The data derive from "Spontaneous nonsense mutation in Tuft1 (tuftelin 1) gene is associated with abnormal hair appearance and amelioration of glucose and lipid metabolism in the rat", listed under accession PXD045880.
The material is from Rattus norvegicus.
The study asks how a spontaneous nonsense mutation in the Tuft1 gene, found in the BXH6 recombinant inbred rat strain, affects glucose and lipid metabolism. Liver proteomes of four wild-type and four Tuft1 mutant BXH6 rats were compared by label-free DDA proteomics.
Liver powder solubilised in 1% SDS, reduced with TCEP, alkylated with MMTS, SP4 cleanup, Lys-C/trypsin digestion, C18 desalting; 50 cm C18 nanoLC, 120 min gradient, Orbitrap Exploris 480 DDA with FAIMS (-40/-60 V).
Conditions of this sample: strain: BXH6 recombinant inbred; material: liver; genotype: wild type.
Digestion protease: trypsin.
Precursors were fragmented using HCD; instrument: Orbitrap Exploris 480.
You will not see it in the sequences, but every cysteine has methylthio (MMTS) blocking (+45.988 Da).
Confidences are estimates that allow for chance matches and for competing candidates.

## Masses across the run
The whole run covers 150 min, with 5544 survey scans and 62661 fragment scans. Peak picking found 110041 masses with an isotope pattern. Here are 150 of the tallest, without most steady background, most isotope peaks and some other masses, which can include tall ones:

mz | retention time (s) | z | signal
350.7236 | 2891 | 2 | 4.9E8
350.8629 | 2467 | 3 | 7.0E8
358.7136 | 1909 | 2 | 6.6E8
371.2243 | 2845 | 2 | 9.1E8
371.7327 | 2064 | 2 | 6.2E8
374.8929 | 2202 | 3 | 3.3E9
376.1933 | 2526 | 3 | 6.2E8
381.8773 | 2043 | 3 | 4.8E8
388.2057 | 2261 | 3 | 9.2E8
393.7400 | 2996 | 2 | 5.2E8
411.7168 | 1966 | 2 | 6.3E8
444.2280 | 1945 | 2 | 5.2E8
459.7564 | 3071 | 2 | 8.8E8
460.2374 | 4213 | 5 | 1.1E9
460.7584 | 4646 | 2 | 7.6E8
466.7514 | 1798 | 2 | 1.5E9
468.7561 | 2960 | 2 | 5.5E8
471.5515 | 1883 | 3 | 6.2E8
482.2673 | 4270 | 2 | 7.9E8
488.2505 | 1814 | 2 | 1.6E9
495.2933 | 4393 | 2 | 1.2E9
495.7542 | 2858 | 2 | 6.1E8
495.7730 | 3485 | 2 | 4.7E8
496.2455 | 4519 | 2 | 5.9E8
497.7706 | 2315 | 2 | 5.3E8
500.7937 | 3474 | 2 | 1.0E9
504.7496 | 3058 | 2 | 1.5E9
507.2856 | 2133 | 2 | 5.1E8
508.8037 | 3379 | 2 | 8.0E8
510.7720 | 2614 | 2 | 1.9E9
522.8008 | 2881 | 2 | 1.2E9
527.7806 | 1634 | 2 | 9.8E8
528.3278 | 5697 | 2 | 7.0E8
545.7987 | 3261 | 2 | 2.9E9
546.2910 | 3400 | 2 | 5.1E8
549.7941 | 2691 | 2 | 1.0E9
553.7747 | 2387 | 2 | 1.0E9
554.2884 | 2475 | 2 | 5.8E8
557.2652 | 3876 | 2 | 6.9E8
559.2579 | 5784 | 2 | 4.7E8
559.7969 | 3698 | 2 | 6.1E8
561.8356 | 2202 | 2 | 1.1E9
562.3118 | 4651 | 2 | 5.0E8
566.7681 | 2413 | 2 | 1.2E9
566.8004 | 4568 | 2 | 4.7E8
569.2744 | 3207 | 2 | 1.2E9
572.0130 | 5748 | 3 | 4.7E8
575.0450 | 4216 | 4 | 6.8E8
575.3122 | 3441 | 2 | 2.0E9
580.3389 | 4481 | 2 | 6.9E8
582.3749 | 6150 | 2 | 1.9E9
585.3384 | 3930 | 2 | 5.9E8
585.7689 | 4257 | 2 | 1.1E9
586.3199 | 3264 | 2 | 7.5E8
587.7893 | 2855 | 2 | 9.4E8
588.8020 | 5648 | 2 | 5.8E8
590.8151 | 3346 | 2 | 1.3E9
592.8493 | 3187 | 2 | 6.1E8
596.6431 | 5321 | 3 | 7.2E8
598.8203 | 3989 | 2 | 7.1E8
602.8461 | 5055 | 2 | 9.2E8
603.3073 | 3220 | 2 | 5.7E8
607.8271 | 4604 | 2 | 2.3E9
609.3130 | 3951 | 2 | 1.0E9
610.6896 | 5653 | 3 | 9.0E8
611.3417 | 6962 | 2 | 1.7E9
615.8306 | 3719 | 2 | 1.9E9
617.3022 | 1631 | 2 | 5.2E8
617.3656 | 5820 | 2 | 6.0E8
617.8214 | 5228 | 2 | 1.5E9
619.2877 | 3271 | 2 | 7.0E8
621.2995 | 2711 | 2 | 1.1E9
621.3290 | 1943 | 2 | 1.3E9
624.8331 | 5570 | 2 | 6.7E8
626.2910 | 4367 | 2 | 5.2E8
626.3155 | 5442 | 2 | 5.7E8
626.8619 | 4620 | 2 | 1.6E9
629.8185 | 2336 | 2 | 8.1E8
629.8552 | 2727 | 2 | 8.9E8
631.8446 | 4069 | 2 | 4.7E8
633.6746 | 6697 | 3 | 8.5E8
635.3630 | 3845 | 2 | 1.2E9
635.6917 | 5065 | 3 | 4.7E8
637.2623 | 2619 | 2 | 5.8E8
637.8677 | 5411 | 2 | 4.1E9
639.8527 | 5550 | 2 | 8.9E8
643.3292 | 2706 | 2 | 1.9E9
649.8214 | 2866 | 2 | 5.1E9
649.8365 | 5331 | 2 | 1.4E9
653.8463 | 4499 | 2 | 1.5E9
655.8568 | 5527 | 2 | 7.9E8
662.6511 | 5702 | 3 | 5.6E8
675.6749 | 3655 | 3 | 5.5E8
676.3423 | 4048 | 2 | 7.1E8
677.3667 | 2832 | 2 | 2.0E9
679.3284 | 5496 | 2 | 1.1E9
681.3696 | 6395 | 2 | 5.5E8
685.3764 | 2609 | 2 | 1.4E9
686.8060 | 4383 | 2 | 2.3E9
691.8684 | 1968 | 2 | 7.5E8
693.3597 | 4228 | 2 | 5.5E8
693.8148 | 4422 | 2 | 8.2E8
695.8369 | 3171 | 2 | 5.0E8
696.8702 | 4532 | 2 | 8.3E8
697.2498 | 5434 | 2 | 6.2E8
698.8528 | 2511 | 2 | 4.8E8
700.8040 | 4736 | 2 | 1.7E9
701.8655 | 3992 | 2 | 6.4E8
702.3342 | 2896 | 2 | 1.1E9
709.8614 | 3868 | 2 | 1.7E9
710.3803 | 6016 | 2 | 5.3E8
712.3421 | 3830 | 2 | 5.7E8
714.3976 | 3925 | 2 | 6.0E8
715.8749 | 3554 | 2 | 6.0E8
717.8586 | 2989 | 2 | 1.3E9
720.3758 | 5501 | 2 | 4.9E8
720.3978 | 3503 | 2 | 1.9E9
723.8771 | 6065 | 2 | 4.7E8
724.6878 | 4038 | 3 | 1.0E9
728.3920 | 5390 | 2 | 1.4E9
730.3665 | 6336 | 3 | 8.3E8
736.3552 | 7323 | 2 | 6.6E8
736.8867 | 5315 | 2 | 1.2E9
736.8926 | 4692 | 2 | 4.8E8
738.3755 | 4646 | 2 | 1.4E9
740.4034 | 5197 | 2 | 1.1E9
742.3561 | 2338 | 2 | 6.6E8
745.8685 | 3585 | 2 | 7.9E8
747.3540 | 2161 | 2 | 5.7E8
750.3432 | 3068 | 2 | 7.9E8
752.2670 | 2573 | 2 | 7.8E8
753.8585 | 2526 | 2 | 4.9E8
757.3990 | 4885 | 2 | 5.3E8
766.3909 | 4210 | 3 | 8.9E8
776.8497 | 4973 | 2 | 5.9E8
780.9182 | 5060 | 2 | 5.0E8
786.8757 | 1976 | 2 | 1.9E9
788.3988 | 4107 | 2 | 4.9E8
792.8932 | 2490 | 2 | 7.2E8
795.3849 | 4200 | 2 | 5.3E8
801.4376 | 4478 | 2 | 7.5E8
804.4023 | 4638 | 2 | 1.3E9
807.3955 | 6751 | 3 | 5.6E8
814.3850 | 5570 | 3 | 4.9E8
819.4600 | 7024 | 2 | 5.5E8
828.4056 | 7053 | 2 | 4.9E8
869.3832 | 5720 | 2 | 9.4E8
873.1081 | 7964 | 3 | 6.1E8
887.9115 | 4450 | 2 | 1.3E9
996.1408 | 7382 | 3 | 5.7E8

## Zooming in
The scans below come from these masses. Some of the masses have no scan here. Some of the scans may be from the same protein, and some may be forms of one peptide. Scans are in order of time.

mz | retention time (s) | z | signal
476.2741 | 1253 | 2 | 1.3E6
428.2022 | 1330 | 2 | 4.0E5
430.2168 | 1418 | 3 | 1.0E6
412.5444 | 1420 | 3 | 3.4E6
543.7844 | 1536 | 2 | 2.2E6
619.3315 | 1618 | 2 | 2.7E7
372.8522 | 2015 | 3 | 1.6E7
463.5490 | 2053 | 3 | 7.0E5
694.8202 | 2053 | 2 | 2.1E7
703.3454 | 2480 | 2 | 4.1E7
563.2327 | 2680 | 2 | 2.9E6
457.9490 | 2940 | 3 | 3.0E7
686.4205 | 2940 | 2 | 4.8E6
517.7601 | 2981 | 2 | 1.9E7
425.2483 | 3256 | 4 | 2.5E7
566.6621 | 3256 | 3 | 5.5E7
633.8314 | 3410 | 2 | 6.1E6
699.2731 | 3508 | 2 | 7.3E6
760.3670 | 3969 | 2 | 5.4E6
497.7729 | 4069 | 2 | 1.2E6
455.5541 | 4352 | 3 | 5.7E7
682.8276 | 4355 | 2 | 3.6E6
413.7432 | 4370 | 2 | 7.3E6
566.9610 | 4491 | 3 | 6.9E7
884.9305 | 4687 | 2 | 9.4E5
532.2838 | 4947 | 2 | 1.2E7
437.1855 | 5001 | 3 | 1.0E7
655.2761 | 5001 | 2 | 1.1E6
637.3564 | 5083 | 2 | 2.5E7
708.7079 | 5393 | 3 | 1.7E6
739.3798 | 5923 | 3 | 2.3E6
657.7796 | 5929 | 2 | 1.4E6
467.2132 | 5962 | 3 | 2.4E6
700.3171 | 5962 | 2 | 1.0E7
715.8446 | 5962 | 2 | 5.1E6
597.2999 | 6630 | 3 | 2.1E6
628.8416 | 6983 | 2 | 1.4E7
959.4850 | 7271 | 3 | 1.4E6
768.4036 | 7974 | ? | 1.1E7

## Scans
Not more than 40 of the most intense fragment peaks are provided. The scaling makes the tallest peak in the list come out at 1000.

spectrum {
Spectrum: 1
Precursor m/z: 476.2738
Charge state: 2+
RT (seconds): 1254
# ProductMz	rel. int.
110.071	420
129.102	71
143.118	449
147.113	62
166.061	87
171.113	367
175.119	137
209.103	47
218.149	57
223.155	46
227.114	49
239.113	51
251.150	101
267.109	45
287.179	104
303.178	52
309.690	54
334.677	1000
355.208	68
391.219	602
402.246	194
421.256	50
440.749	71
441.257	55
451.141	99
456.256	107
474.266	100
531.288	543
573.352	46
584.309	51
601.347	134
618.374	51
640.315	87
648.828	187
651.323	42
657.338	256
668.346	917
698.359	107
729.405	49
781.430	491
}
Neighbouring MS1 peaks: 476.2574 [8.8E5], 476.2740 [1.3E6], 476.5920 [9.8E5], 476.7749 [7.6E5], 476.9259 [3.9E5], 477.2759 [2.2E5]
Proposed peptides:
1. AVIHEVQR (98%)
Protein: Cytochrome P450 2D26 (Cyp2d26, P10634) (or a close relative)
Ion assignments: 110.071 immonium H | 143.118 a2 | 171.113 b2 | 175.119 y1 | 223.155 internal IH-CO | 239.113 internal HE-CO | 251.150 internal IH | 267.109 internal HE | 303.178 y2 | 334.677 y5(2+) | 391.219 y6(2+) | 402.246 y3 | 421.256 b4 | 440.749 y7(2+) | 531.288 y4 | 651.323 y5-NH3 | 668.346 y5 | 781.430 y6

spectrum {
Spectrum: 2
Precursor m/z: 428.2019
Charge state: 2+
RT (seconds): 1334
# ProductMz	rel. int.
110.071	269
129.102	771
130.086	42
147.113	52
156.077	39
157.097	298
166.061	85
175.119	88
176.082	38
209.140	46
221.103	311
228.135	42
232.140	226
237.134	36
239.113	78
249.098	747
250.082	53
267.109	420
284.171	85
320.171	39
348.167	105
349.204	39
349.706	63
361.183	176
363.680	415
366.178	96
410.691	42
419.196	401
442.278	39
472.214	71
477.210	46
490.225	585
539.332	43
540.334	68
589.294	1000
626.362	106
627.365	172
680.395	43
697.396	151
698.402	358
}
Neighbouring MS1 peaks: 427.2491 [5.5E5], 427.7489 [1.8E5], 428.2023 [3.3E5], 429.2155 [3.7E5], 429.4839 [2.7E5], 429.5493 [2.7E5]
Proposed peptides:
1. EHVADER (99%)
Protein: Methyltransferase like 7A, isoform CRA_a (Mettl7a, A6KCI6)
Ion assignments: 110.071 immonium H | 175.119 y1 | 209.140 internal HV-CO | 237.134 internal HV | 239.113 a2 | 249.098 b2-H2O | 267.109 b2 | 348.167 b3-H2O | 363.680 y6(2+) | 366.178 b3 | 472.214 y4-H2O | 490.225 y4 | 589.294 y5

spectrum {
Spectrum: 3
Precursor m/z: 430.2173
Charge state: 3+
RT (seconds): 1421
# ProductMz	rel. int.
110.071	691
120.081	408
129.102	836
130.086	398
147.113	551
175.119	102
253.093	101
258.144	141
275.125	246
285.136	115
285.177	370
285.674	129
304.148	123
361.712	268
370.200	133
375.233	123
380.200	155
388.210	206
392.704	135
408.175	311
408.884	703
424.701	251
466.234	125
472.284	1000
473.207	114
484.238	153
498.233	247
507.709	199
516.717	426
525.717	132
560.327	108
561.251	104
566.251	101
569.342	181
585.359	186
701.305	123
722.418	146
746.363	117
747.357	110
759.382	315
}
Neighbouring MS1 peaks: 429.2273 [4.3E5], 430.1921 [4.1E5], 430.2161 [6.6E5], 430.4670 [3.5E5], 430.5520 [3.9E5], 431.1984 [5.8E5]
Proposed peptides:
1. RGHM[Oxidation]HVNFFK (90%)
Protein: Steroid 17-alpha-hydroxylase/17,20 lyase (Cyp17a1, P11715)
Ion assignments: 110.071 immonium H | 120.081 immonium F | 129.102 y1-H2O | 130.086 y1-NH3 | 147.113 y1 | 408.884 p-CH4SO(3+) | 424.701 b7(2+) | 498.233 b4

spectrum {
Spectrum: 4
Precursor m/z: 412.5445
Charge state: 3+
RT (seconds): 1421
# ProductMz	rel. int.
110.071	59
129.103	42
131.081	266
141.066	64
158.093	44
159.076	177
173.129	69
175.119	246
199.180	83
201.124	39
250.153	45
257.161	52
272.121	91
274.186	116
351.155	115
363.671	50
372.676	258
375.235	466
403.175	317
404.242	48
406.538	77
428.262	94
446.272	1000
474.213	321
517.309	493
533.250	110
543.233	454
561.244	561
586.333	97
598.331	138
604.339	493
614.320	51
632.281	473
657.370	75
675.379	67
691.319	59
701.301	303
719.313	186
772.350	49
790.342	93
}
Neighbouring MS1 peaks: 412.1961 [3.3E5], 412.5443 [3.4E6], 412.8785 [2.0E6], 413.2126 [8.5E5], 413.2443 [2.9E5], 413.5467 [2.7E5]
Proposed peptides:
1. RMDASASAATVR (99%)
Protein: Aflatoxin B1 aldehyde reductase member 2 (Akr7a2, Q8CG45)
Ion assignments: 131.081 internal AS-CO | 141.066 internal AS-H2O | 158.093 y1-NH3 | 159.076 internal AS | 173.129 internal TV-CO | 175.119 y1 | 201.124 internal TV | 250.153 y5-H2O(2+) | 257.161 y2-NH3 | 272.121 b5-H2O(2+) | 274.186 y2 | 351.155 b7-H2O(2+) | 375.235 y3 | 403.175 b3 | 406.538 p-H2O(3+) | 428.262 y4-H2O | 446.272 y4 | 474.213 b4 | 517.309 y5 | 533.250 a5 | 543.233 b5-H2O | 561.244 b5 | 586.333 y6-H2O | 604.339 y6 | 632.281 b6 | 657.370 y7-H2O | 675.379 y7 | 691.319 a7 | 701.301 b7-H2O | 719.313 b7

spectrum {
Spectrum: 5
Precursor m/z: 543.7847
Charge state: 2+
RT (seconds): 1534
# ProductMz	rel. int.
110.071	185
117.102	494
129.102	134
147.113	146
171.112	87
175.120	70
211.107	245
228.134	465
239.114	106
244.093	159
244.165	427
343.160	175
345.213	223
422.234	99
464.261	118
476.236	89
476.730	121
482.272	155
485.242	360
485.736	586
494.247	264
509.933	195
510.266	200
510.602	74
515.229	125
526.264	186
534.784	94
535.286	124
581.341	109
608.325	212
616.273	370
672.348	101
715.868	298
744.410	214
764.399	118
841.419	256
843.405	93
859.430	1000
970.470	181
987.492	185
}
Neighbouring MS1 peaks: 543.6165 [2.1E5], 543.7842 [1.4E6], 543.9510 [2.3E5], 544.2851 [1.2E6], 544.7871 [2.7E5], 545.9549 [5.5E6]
Proposed peptides:
1. VQDYVHTPK (99%)
Protein: ATP-binding cassette sub-family C member 6 (Abcc6, O88269)
Ion assignments: 110.071 immonium H | 129.102 y1-H2O | 147.113 y1 | 211.107 b2-NH3 | 228.134 b2 | 239.114 internal HT | 244.093 internal QD | 244.165 y2 | 343.160 b3 | 345.213 y3 | 464.261 y4-H2O | 482.272 y4 | 485.242 y8-H2O(2+) | 485.736 y8-NH3(2+) | 494.247 y8(2+) | 581.341 y5 | 744.410 y6 | 841.419 y7-H2O | 843.405 b7 | 859.430 y7 | 970.470 y8-NH3 | 987.492 y8

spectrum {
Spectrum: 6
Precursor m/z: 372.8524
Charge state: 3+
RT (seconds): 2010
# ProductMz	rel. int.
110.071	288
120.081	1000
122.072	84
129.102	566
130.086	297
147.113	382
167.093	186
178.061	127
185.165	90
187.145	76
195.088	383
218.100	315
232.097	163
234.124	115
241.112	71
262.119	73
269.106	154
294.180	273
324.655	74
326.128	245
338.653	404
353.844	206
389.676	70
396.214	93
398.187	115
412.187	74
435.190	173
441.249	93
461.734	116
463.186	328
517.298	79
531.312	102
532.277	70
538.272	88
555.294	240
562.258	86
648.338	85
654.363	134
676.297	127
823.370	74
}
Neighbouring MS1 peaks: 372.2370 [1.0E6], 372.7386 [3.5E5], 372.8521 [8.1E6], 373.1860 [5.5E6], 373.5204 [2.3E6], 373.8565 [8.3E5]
Proposed peptides:
1. GHMHVNFFK (99%)
Protein: Steroid 17-alpha-hydroxylase/17,20 lyase (Cyp17a1, P11715)
Ion assignments: 110.071 immonium H | 120.081 immonium F | 129.102 y1-H2O | 130.086 y1-NH3 | 147.113 y1 | 167.093 a2 | 195.088 b2 | 232.097 b4(2+) | 234.124 internal NF-CO | 241.112 internal HM-CO | 262.119 internal NF | 269.106 internal HM | 294.180 y2 | 326.128 b3 | 338.653 b6(2+) | 353.844 y8(3+) | 396.214 y6(2+) | 412.187 b7(2+) | 435.190 a4 | 441.249 y3 | 461.734 y7(2+) | 463.186 b4 | 538.272 y4-NH3 | 555.294 y4 | 562.258 b5 | 654.363 y5 | 676.297 b6 | 823.370 b7

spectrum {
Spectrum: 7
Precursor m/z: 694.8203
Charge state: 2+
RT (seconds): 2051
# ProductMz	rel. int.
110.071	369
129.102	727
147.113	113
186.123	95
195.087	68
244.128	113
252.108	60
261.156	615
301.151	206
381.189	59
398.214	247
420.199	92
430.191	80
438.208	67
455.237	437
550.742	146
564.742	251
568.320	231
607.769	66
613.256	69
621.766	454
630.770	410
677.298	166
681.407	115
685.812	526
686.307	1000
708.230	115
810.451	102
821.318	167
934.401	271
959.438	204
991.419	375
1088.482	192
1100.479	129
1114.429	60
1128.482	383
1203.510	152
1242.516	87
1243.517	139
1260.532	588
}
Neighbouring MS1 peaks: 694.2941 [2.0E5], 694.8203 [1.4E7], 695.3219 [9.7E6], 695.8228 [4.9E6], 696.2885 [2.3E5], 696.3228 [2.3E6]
Proposed peptides:
1. KGDECELLGHNK (99%)
Protein: Elongation factor Tu, mitochondrial (Tufm, P85834)
Ion assignments: 110.071 immonium H | 129.102 y1-H2O | 147.113 y1 | 186.123 b2 | 195.087 internal GH | 244.128 y2-NH3 | 252.108 internal HN | 261.156 y2 | 301.151 b3 | 381.189 y3-NH3 | 398.214 y3 | 430.191 b4 | 438.208 y4-NH3 | 455.237 y4 | 564.742 b10(2+) | 568.320 y5 | 613.256 b11-NH3(2+) | 621.766 b11(2+) | 630.770 y11(2+) | 681.407 y6 | 685.812 p-H2O(2+) | 686.307 p-NH3(2+) | 708.230 b6 | 810.451 y7 | 821.318 b7 | 934.401 b8 | 959.438 y8 | 991.419 b9 | 1088.482 y9 | 1100.479 a10 | 1128.482 b10 | 1203.510 y10 | 1242.516 b11 | 1243.517 y11-NH3 | 1260.532 y11

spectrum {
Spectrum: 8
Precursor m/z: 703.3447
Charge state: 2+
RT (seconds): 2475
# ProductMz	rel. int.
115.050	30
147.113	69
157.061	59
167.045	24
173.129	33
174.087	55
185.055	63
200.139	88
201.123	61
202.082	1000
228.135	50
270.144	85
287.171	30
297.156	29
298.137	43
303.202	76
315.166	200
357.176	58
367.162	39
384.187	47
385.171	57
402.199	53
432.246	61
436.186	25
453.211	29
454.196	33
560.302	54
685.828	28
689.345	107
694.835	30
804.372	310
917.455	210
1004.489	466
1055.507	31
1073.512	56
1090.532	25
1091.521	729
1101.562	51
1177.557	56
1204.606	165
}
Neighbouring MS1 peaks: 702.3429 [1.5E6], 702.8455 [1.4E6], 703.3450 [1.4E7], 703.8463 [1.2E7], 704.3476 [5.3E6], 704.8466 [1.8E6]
Proposed peptides:
1. SNLSSLDEQEGVK (99%)
Protein: gamma-glutamylcyclotransferase (Ggct, D3ZPV8)
Ion assignments: 147.113 y1 | 173.129 internal LS-CO | 174.087 a2 | 185.055 b2-NH3 | 200.139 internal NL-CO | 201.123 internal LS | 202.082 b2 | 228.135 internal NL | 287.171 a3 | 297.156 b3-H2O | 298.137 b3-NH3 | 303.202 y3 | 315.166 b3 | 384.187 b4-H2O | 385.171 b4-NH3 | 402.199 b4 | 432.246 y4 | 560.302 y5 | 689.345 y6 | 694.835 p-NH3(2+) | 804.372 y7 | 917.455 y8 | 1004.489 y9 | 1073.512 y10-H2O | 1091.521 y10 | 1204.606 y11

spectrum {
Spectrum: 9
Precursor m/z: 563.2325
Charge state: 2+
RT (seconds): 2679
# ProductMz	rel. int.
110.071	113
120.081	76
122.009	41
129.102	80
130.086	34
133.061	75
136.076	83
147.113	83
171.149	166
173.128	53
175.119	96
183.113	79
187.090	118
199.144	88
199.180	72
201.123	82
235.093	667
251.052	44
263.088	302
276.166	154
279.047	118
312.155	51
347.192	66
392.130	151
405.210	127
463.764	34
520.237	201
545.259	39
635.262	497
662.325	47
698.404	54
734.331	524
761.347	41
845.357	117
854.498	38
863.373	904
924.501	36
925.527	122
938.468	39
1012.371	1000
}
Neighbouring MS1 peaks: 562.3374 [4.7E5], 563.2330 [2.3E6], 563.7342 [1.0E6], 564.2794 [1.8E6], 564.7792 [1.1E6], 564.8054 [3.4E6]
Proposed peptides:
1. ICEVDDETR (99%)
Protein: Deoxynucleoside triphosphate triphosphohydrolase SAMHD1 (Samhd1, D3Z898)
Ion assignments: 175.119 y1 | 235.093 a2 | 251.052 internal CE-CO | 263.088 b2 | 276.166 y2 | 279.047 internal CE | 392.130 b3 | 405.210 y3 | 520.237 y4 | 635.262 y5 | 734.331 y6 | 845.357 y7-H2O | 863.373 y7 | 1012.371 y8

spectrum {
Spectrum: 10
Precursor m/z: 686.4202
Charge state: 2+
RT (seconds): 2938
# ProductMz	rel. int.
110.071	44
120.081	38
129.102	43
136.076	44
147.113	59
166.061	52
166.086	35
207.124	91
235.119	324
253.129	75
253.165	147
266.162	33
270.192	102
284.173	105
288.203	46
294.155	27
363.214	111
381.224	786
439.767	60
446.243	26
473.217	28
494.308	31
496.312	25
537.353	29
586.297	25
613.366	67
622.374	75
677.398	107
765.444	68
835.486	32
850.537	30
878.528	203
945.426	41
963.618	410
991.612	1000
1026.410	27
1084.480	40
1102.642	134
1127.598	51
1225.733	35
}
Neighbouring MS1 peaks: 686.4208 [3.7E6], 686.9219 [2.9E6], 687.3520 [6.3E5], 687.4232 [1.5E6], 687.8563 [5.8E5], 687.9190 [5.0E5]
Proposed peptides:
1. IRPVAPMLIPHK (99%)
Protein: Steroid 17-alpha-hydroxylase/17,20 lyase (Cyp17a1, P11715)
Ion assignments: 110.071 immonium H | 129.102 y1-H2O | 147.113 y1 | 207.124 internal PH-CO | 235.119 internal PH | 253.165 b2-NH3 | 266.162 y2-H2O | 270.192 b2 | 284.173 y2 | 363.214 y3-H2O | 381.224 y3 | 439.767 b8(2+) | 494.308 y4 | 496.312 b9(2+) | 537.353 b5 | 613.366 b11(2+) | 765.444 b7 | 835.486 y7 | 850.537 a8 | 878.528 b8 | 963.618 a9 | 991.612 b9 | 1102.642 y10 | 1225.733 b11

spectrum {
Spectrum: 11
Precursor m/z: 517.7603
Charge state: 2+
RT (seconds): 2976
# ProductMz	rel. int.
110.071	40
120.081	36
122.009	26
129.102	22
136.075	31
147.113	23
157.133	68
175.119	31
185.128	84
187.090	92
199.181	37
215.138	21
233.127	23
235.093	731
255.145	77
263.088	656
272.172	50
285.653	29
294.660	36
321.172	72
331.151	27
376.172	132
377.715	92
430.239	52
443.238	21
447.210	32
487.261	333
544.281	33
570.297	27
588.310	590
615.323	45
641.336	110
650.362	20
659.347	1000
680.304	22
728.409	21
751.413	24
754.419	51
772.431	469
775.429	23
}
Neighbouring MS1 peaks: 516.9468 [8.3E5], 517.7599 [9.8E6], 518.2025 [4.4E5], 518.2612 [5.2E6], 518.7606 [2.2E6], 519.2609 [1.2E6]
Proposed peptides:
1. CLIATGGTPR (99%)
Protein: Apoptosis-inducing factor 1, mitochondrial (Aifm1, Q9JM53)
Ion assignments: 122.009 a1 | 157.133 internal IA-CO | 175.119 y1 | 185.128 internal IA | 235.093 a2 | 255.145 y2-NH3 | 263.088 b2 | 272.172 y2 | 285.653 y6-H2O(2+) | 294.660 y6(2+) | 321.172 y7-H2O(2+) | 376.172 b3 | 377.715 y8-H2O(2+) | 430.239 y4 | 447.210 b4 | 487.261 y5 | 570.297 y6-H2O | 588.310 y6 | 641.336 y7-H2O | 659.347 y7 | 754.419 y8-H2O | 772.431 y8

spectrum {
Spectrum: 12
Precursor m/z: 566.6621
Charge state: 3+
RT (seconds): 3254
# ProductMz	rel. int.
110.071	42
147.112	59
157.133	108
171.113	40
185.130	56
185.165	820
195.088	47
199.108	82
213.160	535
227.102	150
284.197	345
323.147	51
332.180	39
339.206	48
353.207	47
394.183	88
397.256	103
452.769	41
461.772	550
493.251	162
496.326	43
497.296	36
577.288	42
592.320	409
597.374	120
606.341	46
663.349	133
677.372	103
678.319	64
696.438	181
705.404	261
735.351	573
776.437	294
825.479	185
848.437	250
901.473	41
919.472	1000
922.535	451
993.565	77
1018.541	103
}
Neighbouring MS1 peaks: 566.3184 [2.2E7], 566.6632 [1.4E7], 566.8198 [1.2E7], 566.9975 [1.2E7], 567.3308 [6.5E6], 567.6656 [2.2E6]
Proposed peptides:
1. GHQAVVLAPEVTVHIK (99%)
Protein: UDP-glucuronosyltransferase 1A5 (Ugt1a5, Q64638) (or a close relative)
Ion assignments: 110.071 immonium H | 147.112 y1 | 157.133 internal LA-CO | 171.113 internal AV | 185.130 internal LA | 185.165 internal VL-CO | 195.088 b2 | 199.108 internal PE-CO | 213.160 internal VL | 227.102 internal PE | 284.197 internal VLA | 323.147 b3 | 353.207 b7(2+) | 394.183 b4 | 397.256 y3 | 452.769 y8-H2O(2+) | 461.772 y8(2+) | 493.251 b5 | 496.326 y4 | 497.296 y9(2+) | 592.320 b6 | 597.374 y5 | 663.349 internal PEVTVH | 696.438 y6 | 705.404 b7 | 776.437 b8 | 825.479 y7 | 922.535 y8 | 993.565 y9

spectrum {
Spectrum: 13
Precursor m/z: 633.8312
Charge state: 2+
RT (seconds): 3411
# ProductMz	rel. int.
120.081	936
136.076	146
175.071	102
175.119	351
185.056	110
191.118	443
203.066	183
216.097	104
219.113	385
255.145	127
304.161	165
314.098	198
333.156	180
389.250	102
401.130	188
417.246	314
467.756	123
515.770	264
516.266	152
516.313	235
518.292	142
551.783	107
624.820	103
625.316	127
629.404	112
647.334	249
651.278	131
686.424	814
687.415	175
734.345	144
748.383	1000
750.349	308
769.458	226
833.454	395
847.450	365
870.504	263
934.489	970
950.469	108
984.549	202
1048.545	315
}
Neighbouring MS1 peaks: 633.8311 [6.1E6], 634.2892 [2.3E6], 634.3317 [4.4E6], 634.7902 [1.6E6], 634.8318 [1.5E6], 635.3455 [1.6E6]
Proposed peptides:
1. FANTM[Oxidation]GLVIER (99%)
Protein: 3-hydroxyanthranilate 3,4-dioxygenase (Haao, P46953)
Ion assignments: 120.081 immonium F | 175.119 y1 | 191.118 a2 | 216.097 internal NT | 219.113 b2 | 304.161 y2 | 333.156 b3 | 417.246 y3 | 467.756 y8(2+) | 515.770 y9-H2O(2+) | 516.266 y9-NH3(2+) | 516.313 y4 | 551.783 y10-NH3(2+) | 624.820 p-H2O(2+) | 625.316 p-NH3(2+) | 629.404 y5 | 686.424 y6 | 769.458 y7-CH4SO | 833.454 y7 | 870.504 y8-CH4SO | 984.549 y9-CH4SO | 1048.545 y9

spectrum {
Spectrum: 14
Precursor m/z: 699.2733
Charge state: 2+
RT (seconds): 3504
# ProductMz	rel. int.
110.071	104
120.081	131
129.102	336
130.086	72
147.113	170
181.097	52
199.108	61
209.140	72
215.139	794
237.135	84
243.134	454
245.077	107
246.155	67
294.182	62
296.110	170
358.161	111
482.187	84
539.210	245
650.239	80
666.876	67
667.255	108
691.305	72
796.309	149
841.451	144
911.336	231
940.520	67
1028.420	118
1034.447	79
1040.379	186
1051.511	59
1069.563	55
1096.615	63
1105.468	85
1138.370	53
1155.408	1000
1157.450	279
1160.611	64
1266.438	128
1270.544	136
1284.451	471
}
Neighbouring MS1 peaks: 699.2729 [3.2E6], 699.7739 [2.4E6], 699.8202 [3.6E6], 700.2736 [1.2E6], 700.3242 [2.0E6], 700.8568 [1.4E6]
Proposed peptides:
1. IEDEDEQGWCK (99%)
Protein: Protein kinase C and casein kinase substrate in neurons 2 protein (Pacsin2, Q9QY17)
Ion assignments: 129.102 y1-H2O | 130.086 y1-NH3 | 147.113 y1 | 215.139 a2 | 243.134 b2 | 245.077 internal ED | 296.110 y2 | 358.161 b3 | 482.187 y3 | 539.210 y4 | 650.239 y5-NH3 | 796.309 y6 | 911.336 y7 | 1040.379 y8 | 1155.408 y9 | 1266.438 y10-H2O | 1284.451 y10

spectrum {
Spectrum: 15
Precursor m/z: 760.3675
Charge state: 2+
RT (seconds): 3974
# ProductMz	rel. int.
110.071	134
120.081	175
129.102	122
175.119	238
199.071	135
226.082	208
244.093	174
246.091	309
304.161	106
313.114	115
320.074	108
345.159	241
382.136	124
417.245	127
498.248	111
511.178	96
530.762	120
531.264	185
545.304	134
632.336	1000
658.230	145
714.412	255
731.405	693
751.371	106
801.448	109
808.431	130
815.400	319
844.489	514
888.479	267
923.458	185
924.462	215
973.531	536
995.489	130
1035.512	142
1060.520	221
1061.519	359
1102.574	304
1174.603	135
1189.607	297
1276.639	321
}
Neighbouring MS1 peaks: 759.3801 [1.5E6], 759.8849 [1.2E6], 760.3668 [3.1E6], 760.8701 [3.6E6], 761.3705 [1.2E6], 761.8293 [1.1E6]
Proposed peptides:
1. ENSSEELVSQLER (99%)
Protein: ATP-binding cassette sub-family C member 6 (Abcc6, O88269)
Ion assignments: 175.119 y1 | 226.082 b2-H2O | 244.093 b2 | 304.161 y2 | 313.114 b3-H2O | 417.245 y3 | 545.304 y4 | 632.336 y5 | 658.230 b6-H2O | 731.405 y6 | 844.489 y7 | 973.531 y8 | 1102.574 y9 | 1189.607 y10 | 1276.639 y11

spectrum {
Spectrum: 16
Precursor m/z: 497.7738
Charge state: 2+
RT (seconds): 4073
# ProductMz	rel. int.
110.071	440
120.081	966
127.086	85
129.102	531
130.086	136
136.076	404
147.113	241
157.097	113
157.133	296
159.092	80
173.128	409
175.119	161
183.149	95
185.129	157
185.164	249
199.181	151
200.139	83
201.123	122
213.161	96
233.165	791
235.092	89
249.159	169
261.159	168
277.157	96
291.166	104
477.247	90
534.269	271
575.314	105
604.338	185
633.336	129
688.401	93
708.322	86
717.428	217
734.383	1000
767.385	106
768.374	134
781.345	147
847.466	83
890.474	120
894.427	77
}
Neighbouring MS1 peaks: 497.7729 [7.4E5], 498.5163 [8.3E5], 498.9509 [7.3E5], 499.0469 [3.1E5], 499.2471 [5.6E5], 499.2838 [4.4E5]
Proposed peptides:
1. FITVGWGSK (99%)
Protein: Elongator complex protein 1 (Elp1, Q8VHU4)
Ion assignments: 120.081 immonium F | 129.102 y1-H2O | 130.086 y1-NH3 | 147.113 y1 | 157.097 internal VG | 159.092 immonium W | 173.128 internal TV-CO | 201.123 internal TV | 233.165 a2 | 261.159 b2 | 291.166 y3 | 477.247 y4 | 534.269 y5 | 633.336 y6 | 734.383 y7 | 847.466 y8

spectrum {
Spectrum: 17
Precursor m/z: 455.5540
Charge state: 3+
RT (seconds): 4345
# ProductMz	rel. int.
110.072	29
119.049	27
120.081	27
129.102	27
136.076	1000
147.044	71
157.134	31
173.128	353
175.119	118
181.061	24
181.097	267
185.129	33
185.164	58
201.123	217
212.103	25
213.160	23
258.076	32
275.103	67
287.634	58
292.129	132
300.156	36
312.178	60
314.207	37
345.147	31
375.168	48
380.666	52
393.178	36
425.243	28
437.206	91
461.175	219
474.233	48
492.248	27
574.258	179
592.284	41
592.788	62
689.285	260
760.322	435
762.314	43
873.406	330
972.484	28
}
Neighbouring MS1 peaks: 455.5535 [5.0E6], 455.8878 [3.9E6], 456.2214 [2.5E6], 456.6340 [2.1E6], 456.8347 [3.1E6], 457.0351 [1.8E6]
Proposed peptides:
1. YQTVIADICHR (99%)
Protein: Squalene synthase (Fdft1, Q02769)
Ion assignments: 110.072 immonium H | 136.076 immonium Y | 157.134 internal IA-CO | 173.128 internal TV-CO | 175.119 y1 | 185.129 internal IA | 185.164 internal VI-CO | 201.123 internal TV | 213.160 internal VI | 275.103 b2-NH3 | 287.634 y4(2+) | 292.129 b2 | 300.156 internal IAD | 312.178 y2 | 314.207 internal TVI | 345.147 y5(2+) | 375.168 b3-H2O | 380.666 y6(2+) | 393.178 b3 | 437.206 y7(2+) | 461.175 y3 | 474.233 b4-H2O | 492.248 b4 | 574.258 y4 | 592.284 y10-H2O(2+) | 689.285 y5 | 760.322 y6 | 873.406 y7 | 972.484 y8

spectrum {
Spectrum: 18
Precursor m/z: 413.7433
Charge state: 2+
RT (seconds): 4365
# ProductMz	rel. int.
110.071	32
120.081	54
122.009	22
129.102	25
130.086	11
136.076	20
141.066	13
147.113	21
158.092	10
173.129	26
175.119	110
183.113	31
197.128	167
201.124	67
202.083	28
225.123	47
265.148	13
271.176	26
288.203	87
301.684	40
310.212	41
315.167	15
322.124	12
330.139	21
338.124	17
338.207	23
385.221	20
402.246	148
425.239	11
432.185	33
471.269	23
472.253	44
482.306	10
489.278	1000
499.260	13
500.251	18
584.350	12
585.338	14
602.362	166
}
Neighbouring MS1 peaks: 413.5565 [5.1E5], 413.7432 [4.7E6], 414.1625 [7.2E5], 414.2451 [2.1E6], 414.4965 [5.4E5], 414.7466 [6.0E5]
Proposed peptides:
1. [Gln->pyro-Glu]-QLISNIR (75%)
2. [Gln->pyro-Glu]-QLLSNIR (25%)
Mass alone cannot separate the I and L versions.
Protein: Squalene synthase (Fdft1, Q02769)
Ion assignments under the best match: 158.092 y1-NH3 | 173.129 internal IS-CO | 175.119 y1 | 183.113 internal IS-H2O | 197.128 a2 | 201.124 internal IS | 202.083 internal SN | 225.123 b2 | 271.176 y2-NH3 | 288.203 y2 | 301.684 y5(2+) | 310.212 a3 | 315.167 internal ISN | 338.207 b3 | 385.221 y3-NH3 | 402.246 y3 | 425.239 b4 | 471.269 y4-H2O | 472.253 y4-NH3 | 489.278 y4 | 584.350 y5-H2O | 585.338 y5-NH3 | 602.362 y5

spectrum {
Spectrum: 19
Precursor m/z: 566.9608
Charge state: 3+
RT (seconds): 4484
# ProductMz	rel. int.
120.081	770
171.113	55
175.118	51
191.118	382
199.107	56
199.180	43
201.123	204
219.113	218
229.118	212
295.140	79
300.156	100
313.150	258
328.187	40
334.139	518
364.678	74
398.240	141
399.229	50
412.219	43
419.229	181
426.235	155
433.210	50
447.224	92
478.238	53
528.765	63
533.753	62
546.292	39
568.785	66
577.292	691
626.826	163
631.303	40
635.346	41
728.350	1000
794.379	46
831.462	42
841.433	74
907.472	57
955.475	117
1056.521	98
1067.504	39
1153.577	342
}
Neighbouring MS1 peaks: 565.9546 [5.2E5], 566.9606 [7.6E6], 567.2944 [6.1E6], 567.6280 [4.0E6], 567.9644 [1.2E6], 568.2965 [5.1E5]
Proposed peptides:
1. FADIVPTNIPHMTSR (99%)
Protein: Cytochrome P450 2D26 (Cyp2d26, P10634)
Ion assignments: 120.081 immonium F | 171.113 internal PT-CO | 175.118 y1 | 191.118 a2 | 199.107 internal PT | 201.123 internal DI-CO | 219.113 b2 | 229.118 internal DI | 295.140 internal PTN-H2O | 300.156 internal ADI | 313.150 internal PTN | 328.187 internal DIV | 334.139 b3 | 364.678 y6(2+) | 412.219 y7-H2O(2+) | 419.229 a4 | 426.235 internal PTNI | 447.224 b4 | 478.238 y8(2+) | 528.765 y9(2+) | 546.292 b5 | 577.292 y10(2+) | 626.826 y11(2+) | 631.303 y5 | 728.350 y6 | 841.433 y7 | 955.475 y8 | 1056.521 y9 | 1153.577 y10

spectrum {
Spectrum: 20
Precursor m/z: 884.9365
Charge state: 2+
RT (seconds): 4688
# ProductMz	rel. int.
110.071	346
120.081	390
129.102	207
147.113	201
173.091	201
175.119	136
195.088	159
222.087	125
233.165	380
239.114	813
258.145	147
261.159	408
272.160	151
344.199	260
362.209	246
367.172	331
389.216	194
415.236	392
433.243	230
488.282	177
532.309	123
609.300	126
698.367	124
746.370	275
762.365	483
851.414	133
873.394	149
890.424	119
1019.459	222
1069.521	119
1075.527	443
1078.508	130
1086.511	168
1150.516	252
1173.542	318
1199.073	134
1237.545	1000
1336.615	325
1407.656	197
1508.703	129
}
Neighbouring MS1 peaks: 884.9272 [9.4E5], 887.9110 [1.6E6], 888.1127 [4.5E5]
Proposed peptides:
1. FLTAVSMEQPEM[Oxidation]LEK (90%)
Protein: Glutathione S-transferase kappa 1 (Gstk1, P24473)
Ion assignments: 120.081 immonium F | 129.102 y1-H2O | 147.113 y1 | 173.091 internal TA | 233.165 a2 | 258.145 y2-H2O | 261.159 b2 | 272.160 internal TAV | 344.199 b3-H2O | 362.209 b3 | 415.236 b4-H2O | 433.243 b4 | 532.309 b5 | 698.367 y6-CH4SO | 762.365 y6 | 873.394 y7-NH3 | 890.424 y7 | 1019.459 y8 | 1086.511 b10-H2O | 1150.516 y9 | 1173.542 y10-CH4SO | 1237.545 y10 | 1336.615 y11 | 1407.656 y12 | 1508.703 y13

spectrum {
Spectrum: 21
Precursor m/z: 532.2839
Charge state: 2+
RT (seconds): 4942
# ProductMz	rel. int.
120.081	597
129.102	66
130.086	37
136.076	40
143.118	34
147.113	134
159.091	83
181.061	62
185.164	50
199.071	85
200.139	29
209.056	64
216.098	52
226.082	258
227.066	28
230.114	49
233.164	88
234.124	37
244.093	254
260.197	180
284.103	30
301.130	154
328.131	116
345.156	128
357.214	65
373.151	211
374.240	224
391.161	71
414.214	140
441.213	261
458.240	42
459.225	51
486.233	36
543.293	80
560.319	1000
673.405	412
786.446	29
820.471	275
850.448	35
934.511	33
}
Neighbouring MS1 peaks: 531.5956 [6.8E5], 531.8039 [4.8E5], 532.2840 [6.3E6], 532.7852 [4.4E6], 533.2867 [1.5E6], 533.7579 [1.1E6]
Proposed peptides:
1. ENFIWNLK (99%)
Protein: Hydroxylysine kinase (Hykk, A6J4N2)
Ion assignments: 120.081 immonium F | 129.102 y1-H2O | 130.086 y1-NH3 | 147.113 y1 | 159.091 immonium W | 216.098 a2 | 226.082 b2-H2O | 227.066 b2-NH3 | 244.093 b2 | 260.197 y2 | 301.130 internal WN | 357.214 y3-NH3 | 373.151 b3-H2O | 374.240 y3 | 391.161 b3 | 414.214 internal IWN | 486.233 b4-H2O | 543.293 y4-NH3 | 560.319 y4 | 673.405 y5 | 820.471 y6 | 934.511 y7

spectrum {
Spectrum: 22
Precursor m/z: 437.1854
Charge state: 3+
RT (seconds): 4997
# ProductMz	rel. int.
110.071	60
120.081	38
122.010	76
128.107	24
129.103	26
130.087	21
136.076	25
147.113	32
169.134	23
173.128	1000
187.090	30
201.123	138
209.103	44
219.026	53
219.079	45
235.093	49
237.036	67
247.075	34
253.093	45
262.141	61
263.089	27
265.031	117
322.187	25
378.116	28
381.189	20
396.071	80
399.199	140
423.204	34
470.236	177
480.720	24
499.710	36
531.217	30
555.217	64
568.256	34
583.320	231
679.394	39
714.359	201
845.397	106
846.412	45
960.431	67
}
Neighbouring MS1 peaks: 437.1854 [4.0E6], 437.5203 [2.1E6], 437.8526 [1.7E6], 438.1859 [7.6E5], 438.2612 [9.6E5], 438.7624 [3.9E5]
Proposed peptides:
1. SLCDMMLAHDK (99%)
Protein: Steroid 17-alpha-hydroxylase/17,20 lyase (Cyp17a1, P11715)
Ion assignments: 110.071 immonium H | 129.103 y1-H2O | 130.087 y1-NH3 | 147.113 y1 | 173.128 a2 | 201.123 b2 | 209.103 internal AH | 219.079 internal DM-CO | 235.093 internal LC-CO | 237.036 internal CD-CO | 247.075 internal DM | 253.093 internal HD | 262.141 y2 | 263.089 internal LC | 265.031 internal CD | 322.187 internal LAH | 378.116 internal LCD | 381.189 y3-H2O | 396.071 internal CDM | 399.199 y3 | 423.204 y7(2+) | 470.236 y4 | 480.720 y8(2+) | 555.217 y9(2+) | 583.320 y5 | 714.359 y6 | 845.397 y7 | 960.431 y8

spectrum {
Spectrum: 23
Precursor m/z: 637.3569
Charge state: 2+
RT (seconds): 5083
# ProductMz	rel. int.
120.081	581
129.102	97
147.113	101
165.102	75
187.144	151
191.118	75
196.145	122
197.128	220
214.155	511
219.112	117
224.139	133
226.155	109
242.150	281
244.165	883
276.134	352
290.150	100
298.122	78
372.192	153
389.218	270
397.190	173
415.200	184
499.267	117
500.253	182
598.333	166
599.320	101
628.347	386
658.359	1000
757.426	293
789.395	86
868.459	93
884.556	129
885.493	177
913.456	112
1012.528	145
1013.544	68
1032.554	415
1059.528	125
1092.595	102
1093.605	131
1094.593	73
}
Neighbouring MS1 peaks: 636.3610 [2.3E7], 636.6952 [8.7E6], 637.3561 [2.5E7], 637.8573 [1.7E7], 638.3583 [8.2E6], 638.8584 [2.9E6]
Proposed peptides:
1. QLFQVPMSVPK (99%)
Protein: Glutathione S-transferase kappa 1 (Gstk1, P24473)
Ion assignments: 120.081 immonium F | 129.102 y1-H2O | 147.113 y1 | 197.128 internal VP | 214.155 a2 | 224.139 b2-H2O | 226.155 y2-H2O | 242.150 b2 | 244.165 y2 | 276.134 internal FQ | 372.192 b3-NH3 | 389.218 b3 | 415.200 internal VPMS | 499.267 b4-H2O | 500.253 b4-NH3 | 598.333 b5-H2O | 599.320 b5-NH3 | 628.347 p-H2O(2+) | 658.359 y6 | 757.426 y7 | 868.459 y8-NH3 | 885.493 y8 | 913.456 b8-H2O | 1012.528 b9-H2O | 1032.554 y9

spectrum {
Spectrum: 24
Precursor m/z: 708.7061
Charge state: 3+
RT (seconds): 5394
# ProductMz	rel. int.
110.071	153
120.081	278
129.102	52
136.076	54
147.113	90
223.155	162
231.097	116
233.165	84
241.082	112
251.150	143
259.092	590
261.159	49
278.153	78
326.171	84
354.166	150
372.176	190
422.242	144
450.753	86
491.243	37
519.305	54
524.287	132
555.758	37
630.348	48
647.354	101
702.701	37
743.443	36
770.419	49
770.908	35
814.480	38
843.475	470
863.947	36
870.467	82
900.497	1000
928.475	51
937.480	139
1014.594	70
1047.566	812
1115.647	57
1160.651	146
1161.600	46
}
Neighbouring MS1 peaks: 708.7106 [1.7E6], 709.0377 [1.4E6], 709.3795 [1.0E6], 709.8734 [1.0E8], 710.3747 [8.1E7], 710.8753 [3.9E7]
Proposed peptides:
1. HIFWGSGSHTLSALVENLR (90%)
Protein: Transferrin receptor protein 1 (Tfrc, Q99376)
Ion assignments: 110.071 immonium H | 120.081 immonium F | 223.155 a2 | 251.150 b2 | 555.758 b10(2+) | 702.701 p-H2O(3+) | 743.443 y6 | 770.908 y15(2+) | 814.480 y7 | 863.947 y16(2+) | 928.475 y17-H2O(2+) | 937.480 y17(2+) | 1014.594 y9 | 1115.647 y10

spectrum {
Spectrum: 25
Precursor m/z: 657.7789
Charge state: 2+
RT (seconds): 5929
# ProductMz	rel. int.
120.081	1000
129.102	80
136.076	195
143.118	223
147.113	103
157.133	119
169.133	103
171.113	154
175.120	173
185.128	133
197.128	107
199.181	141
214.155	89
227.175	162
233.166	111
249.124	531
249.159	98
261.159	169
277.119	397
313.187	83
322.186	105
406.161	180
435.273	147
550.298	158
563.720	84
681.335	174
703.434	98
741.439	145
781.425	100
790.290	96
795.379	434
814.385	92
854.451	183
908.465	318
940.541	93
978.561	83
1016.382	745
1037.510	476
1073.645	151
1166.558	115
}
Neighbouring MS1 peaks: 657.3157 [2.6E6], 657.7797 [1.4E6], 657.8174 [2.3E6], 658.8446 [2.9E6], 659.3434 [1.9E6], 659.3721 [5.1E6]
Proposed peptides:
1. GLQPECCAVFR (99%)
Protein: RAF proto-oncogene serine/threonine-protein kinase (Raf1, P11345)
Ion assignments: 120.081 immonium F | 143.118 a2 | 171.113 b2 | 175.120 y1 | 322.186 y2 | 563.720 y9-H2O(2+) | 790.290 y6 | 1016.382 y8
Likely co-fragmented peptide: FEELNMDLFR, charge 2, m/z 657.32; its peaks: 277.119 b2 | 406.161 b3 | 435.273 y3 | 550.298 y4 | 681.335 y5 | 795.379 y6 | 908.465 y7 | 1037.510 y8 | 1166.558 y9

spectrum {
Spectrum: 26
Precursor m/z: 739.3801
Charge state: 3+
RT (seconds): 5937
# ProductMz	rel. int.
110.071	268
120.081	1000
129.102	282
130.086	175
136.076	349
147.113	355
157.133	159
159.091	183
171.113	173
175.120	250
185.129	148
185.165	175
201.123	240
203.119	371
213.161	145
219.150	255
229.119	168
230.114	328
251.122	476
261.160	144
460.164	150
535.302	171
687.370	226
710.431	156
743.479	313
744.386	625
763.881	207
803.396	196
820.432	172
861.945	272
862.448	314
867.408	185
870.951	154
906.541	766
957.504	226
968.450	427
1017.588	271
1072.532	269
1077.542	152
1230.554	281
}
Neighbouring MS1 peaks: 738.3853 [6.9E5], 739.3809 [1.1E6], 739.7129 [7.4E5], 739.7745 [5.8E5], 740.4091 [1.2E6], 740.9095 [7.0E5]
Proposed peptides:
1. TQFPTLDIEVDGGVGPDTVQK (90%)
Protein: Ribulose-phosphate 3-epimerase (Rpe, A0A8I6GEB4)
Ion assignments: 120.081 immonium F | 129.102 y1-H2O | 130.086 y1-NH3 | 147.113 y1 | 230.114 b2 | 687.370 y6 | 744.386 y7 | 803.396 b7 | 957.504 y10 | 1072.532 y11

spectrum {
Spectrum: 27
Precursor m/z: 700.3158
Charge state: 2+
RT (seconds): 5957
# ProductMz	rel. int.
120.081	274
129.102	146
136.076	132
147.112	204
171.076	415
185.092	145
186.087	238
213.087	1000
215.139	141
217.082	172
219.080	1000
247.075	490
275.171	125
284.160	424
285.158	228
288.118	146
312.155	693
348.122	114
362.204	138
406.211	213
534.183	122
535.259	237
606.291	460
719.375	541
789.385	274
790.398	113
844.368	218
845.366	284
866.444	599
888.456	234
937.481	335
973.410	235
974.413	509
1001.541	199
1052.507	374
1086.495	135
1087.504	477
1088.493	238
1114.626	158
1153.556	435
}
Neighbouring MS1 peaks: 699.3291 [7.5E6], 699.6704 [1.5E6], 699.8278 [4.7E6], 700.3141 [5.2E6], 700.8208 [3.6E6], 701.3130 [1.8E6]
Proposed peptides:
1. DMTDAFLAEMQK (99%)
Protein: Cytochrome P450 2D26 (Cyp2d26, P10634)
Ion assignments: 120.081 immonium F | 129.102 y1-H2O | 147.112 y1 | 217.082 internal TD | 219.080 a2 | 247.075 b2 | 275.171 y2 | 288.118 internal TDA | 348.122 b3 | 406.211 y3 | 534.183 b5 | 535.259 y4 | 606.291 y5 | 719.375 y6 | 866.444 y7 | 937.481 y8 | 1052.507 y9 | 1153.556 y10
Likely co-fragmented peptide: GQVLLVGELWER, charge 2, m/z 699.90; its peaks: 186.087 b2 | 285.158 b3 | 789.385 y6 | 888.456 y7 | 1001.541 y8 | 1114.626 y9

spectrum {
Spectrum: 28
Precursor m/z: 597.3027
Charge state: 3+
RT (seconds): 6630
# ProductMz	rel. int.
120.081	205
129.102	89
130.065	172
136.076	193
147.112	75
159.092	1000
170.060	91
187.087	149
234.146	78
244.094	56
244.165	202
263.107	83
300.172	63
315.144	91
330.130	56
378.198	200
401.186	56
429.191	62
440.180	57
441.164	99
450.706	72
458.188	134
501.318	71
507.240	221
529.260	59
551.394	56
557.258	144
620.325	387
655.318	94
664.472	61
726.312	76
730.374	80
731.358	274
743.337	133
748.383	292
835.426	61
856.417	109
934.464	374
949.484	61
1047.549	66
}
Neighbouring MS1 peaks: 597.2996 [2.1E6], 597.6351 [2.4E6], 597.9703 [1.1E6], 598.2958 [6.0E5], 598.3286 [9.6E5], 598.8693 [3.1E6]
Proposed peptides:
1. QDVDVWLWQLEGSSK (90%)
Protein: 3-hydroxyanthranilate 3,4-dioxygenase (Haao, P46953)
Ion assignments: 129.102 y1-H2O | 147.112 y1 | 159.092 immonium W | 234.146 y2 | 244.094 b2 | 300.172 internal WL | 315.144 internal WQ | 330.130 internal DVD | 378.198 y4 | 440.180 b4-H2O | 441.164 b4-NH3 | 458.188 b4 | 507.240 y5 | 529.260 a5 | 557.258 b5 | 620.325 y6 | 726.312 b6-NH3 | 730.374 y7-H2O | 731.358 y7-NH3 | 743.337 b6 | 748.383 y7 | 856.417 b7 | 934.464 y8 | 1047.549 y9

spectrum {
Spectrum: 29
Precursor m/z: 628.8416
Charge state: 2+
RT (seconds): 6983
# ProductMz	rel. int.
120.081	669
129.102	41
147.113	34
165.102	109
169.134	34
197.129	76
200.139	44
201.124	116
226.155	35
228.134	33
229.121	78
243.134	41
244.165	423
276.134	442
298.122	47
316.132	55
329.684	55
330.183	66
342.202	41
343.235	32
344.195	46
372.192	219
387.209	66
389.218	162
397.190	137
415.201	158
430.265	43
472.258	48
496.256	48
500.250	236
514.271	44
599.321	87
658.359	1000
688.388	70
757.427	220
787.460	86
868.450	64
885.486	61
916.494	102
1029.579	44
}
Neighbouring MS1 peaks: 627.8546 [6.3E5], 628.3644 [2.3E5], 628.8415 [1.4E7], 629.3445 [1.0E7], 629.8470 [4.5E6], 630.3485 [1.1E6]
Against scan 23, the neutral mass is about 17.03 Da lighter. Shared peaks include that scan's y1, y2, y6, y7 and y8. Moved by the same mass: scan 23's b3 to 372.192.
Proposed peptides:
1. [Gln->pyro-Glu]-QLFQVPMSVPK (99%)
Protein: Glutathione S-transferase kappa 1 (Gstk1, P24473)
Ion assignments: 120.081 immonium F | 129.102 y1-H2O | 147.113 y1 | 197.129 a2 | 200.139 internal QV-CO | 226.155 y2-H2O | 228.134 internal QV | 244.165 y2 | 276.134 internal FQ | 298.122 internal PMS-H2O | 316.132 internal PMS | 329.684 y6(2+) | 343.235 y3 | 344.195 a3 | 372.192 b3 | 389.218 internal LFQ | 415.201 internal VPMS | 430.265 y4 | 472.258 a4 | 500.250 b4 | 599.321 b5 | 658.359 y6 | 757.427 y7 | 885.486 y8

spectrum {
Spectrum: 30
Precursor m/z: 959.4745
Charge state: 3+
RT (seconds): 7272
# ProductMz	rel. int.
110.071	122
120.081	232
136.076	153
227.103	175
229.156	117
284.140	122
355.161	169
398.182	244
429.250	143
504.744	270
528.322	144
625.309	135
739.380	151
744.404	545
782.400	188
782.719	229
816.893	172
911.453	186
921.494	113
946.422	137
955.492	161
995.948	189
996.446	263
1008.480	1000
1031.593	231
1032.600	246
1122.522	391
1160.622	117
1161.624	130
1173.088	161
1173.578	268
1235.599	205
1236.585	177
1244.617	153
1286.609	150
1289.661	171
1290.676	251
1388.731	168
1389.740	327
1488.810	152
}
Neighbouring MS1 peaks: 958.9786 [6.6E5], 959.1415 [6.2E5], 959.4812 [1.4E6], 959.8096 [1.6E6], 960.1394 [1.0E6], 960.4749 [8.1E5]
Proposed peptides:
1. VLQQALEEFGEPWNLNPGDGAFYGPK (60%)
2. something else (40%)
Protein: Threonine--tRNA ligase, mitochondrial (Tars2, Q68FW7), if the peptide is right
Ion assignments: 120.081 immonium F | 136.076 immonium Y | 398.182 internal PWN | 504.744 y10(2+) | 625.309 internal PWNLN | 739.380 y7 | 816.893 y15(2+) | 1008.480 y10 | 1122.522 y11 | 1235.599 y12 | 1244.617 b11

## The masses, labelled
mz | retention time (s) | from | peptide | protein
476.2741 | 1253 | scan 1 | AVIHEVQR | Cyp2d26 (or a close relative)
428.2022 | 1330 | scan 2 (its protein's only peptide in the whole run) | EHVADER | Mettl7a (rests on one peptide)
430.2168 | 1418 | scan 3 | RGHM[Oxidation]HVNFFK | Cyp17a1
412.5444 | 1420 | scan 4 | RMDASASAATVR | Akr7a2
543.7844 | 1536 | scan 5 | VQDYVHTPK | Abcc6
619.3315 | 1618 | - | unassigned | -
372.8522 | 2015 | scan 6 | GHMHVNFFK | Cyp17a1
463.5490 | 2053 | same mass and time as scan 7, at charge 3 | KGDECELLGHNK | Tufm
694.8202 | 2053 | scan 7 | KGDECELLGHNK | Tufm
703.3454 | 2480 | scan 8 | SNLSSLDEQEGVK | Ggct
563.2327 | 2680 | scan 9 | ICEVDDETR | Samhd1
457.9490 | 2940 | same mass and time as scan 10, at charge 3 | IRPVAPMLIPHK | Cyp17a1
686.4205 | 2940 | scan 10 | IRPVAPMLIPHK | Cyp17a1
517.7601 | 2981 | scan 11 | CLIATGGTPR | Aifm1
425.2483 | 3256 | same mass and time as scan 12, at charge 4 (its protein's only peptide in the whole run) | GHQAVVLAPEVTVHIK | Ugt1a5 (or a close relative) (rests on one peptide)
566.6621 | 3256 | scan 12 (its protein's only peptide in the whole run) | GHQAVVLAPEVTVHIK | Ugt1a5 (or a close relative) (rests on one peptide)
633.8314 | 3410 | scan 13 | FANTM[Oxidation]GLVIER | Haao
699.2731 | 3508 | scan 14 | IEDEDEQGWCK | Pacsin2
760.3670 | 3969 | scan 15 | ENSSEELVSQLER | Abcc6
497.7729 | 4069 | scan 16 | FITVGWGSK | Elp1
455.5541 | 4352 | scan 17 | YQTVIADICHR | Fdft1
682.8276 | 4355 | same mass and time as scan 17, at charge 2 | YQTVIADICHR | Fdft1
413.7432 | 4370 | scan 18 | [Gln->pyro-Glu]-QLISNIR (I or L uncertain) | Fdft1
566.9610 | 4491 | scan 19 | FADIVPTNIPHMTSR | Cyp2d26
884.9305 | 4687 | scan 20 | FLTAVSMEQPEM[Oxidation]LEK | Gstk1
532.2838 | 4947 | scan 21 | ENFIWNLK | Hykk
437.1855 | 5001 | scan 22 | SLCDMMLAHDK | Cyp17a1
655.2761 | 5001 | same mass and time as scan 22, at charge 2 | SLCDMMLAHDK | Cyp17a1
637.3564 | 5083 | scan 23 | QLFQVPMSVPK | Gstk1
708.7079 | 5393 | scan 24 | HIFWGSGSHTLSALVENLR | Tfrc
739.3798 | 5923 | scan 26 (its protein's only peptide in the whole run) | TQFPTLDIEVDGGVGPDTVQK | Rpe (rests on one peptide)
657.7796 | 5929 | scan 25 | GLQPECCAVFR | Raf1
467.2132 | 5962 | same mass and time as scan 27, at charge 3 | DMTDAFLAEMQK | Cyp2d26
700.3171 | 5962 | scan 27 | DMTDAFLAEMQK | Cyp2d26
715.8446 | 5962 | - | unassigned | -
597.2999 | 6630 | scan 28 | QDVDVWLWQLEGSSK | Haao
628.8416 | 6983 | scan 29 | [Gln->pyro-Glu]-QLFQVPMSVPK | Gstk1
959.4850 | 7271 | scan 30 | VLQQALEEFGEPWNLNPGDGAFYGPK (uncertain) | Tars2, if the peptide is right
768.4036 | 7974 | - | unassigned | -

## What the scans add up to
- Scans 1, 19 and 27: 3 peptides of Cytochrome P450 2D26 (Cyp2d26, P10634). These scans cover residues 273-284 and 361-383 of its 500 residues. 1 of the peptides could also come from a close relative.
- Scans 3, 6, 10 and 22: 4 peptides of Steroid 17-alpha-hydroxylase/17,20 lyase (Cyp17a1, P11715). These scans cover residues 46-55, 151-161 and 362-373 of its 507 residues.
- Scans 5 and 15: 2 peptides of ATP-binding cassette sub-family C member 6 (Abcc6, O88269). These scans cover residues 248-260 and 1235-1243 of its 1502 residues.
- Scans 13 and 28: 2 peptides of 3-hydroxyanthranilate 3,4-dioxygenase (Haao, P46953). These scans cover residues 96-106 and 224-238 of its 286 residues.
- Scans 17 and 18: 2 peptides of Squalene synthase (Fdft1, Q02769). These scans cover residues 139-149 and 361-367 of its 416 residues.
- Scans 20, 23 and 29: 2 peptides of Glutathione S-transferase kappa 1 (Gstk1, P24473). These scans cover residues 75-85 and 102-116 of its 226 residues.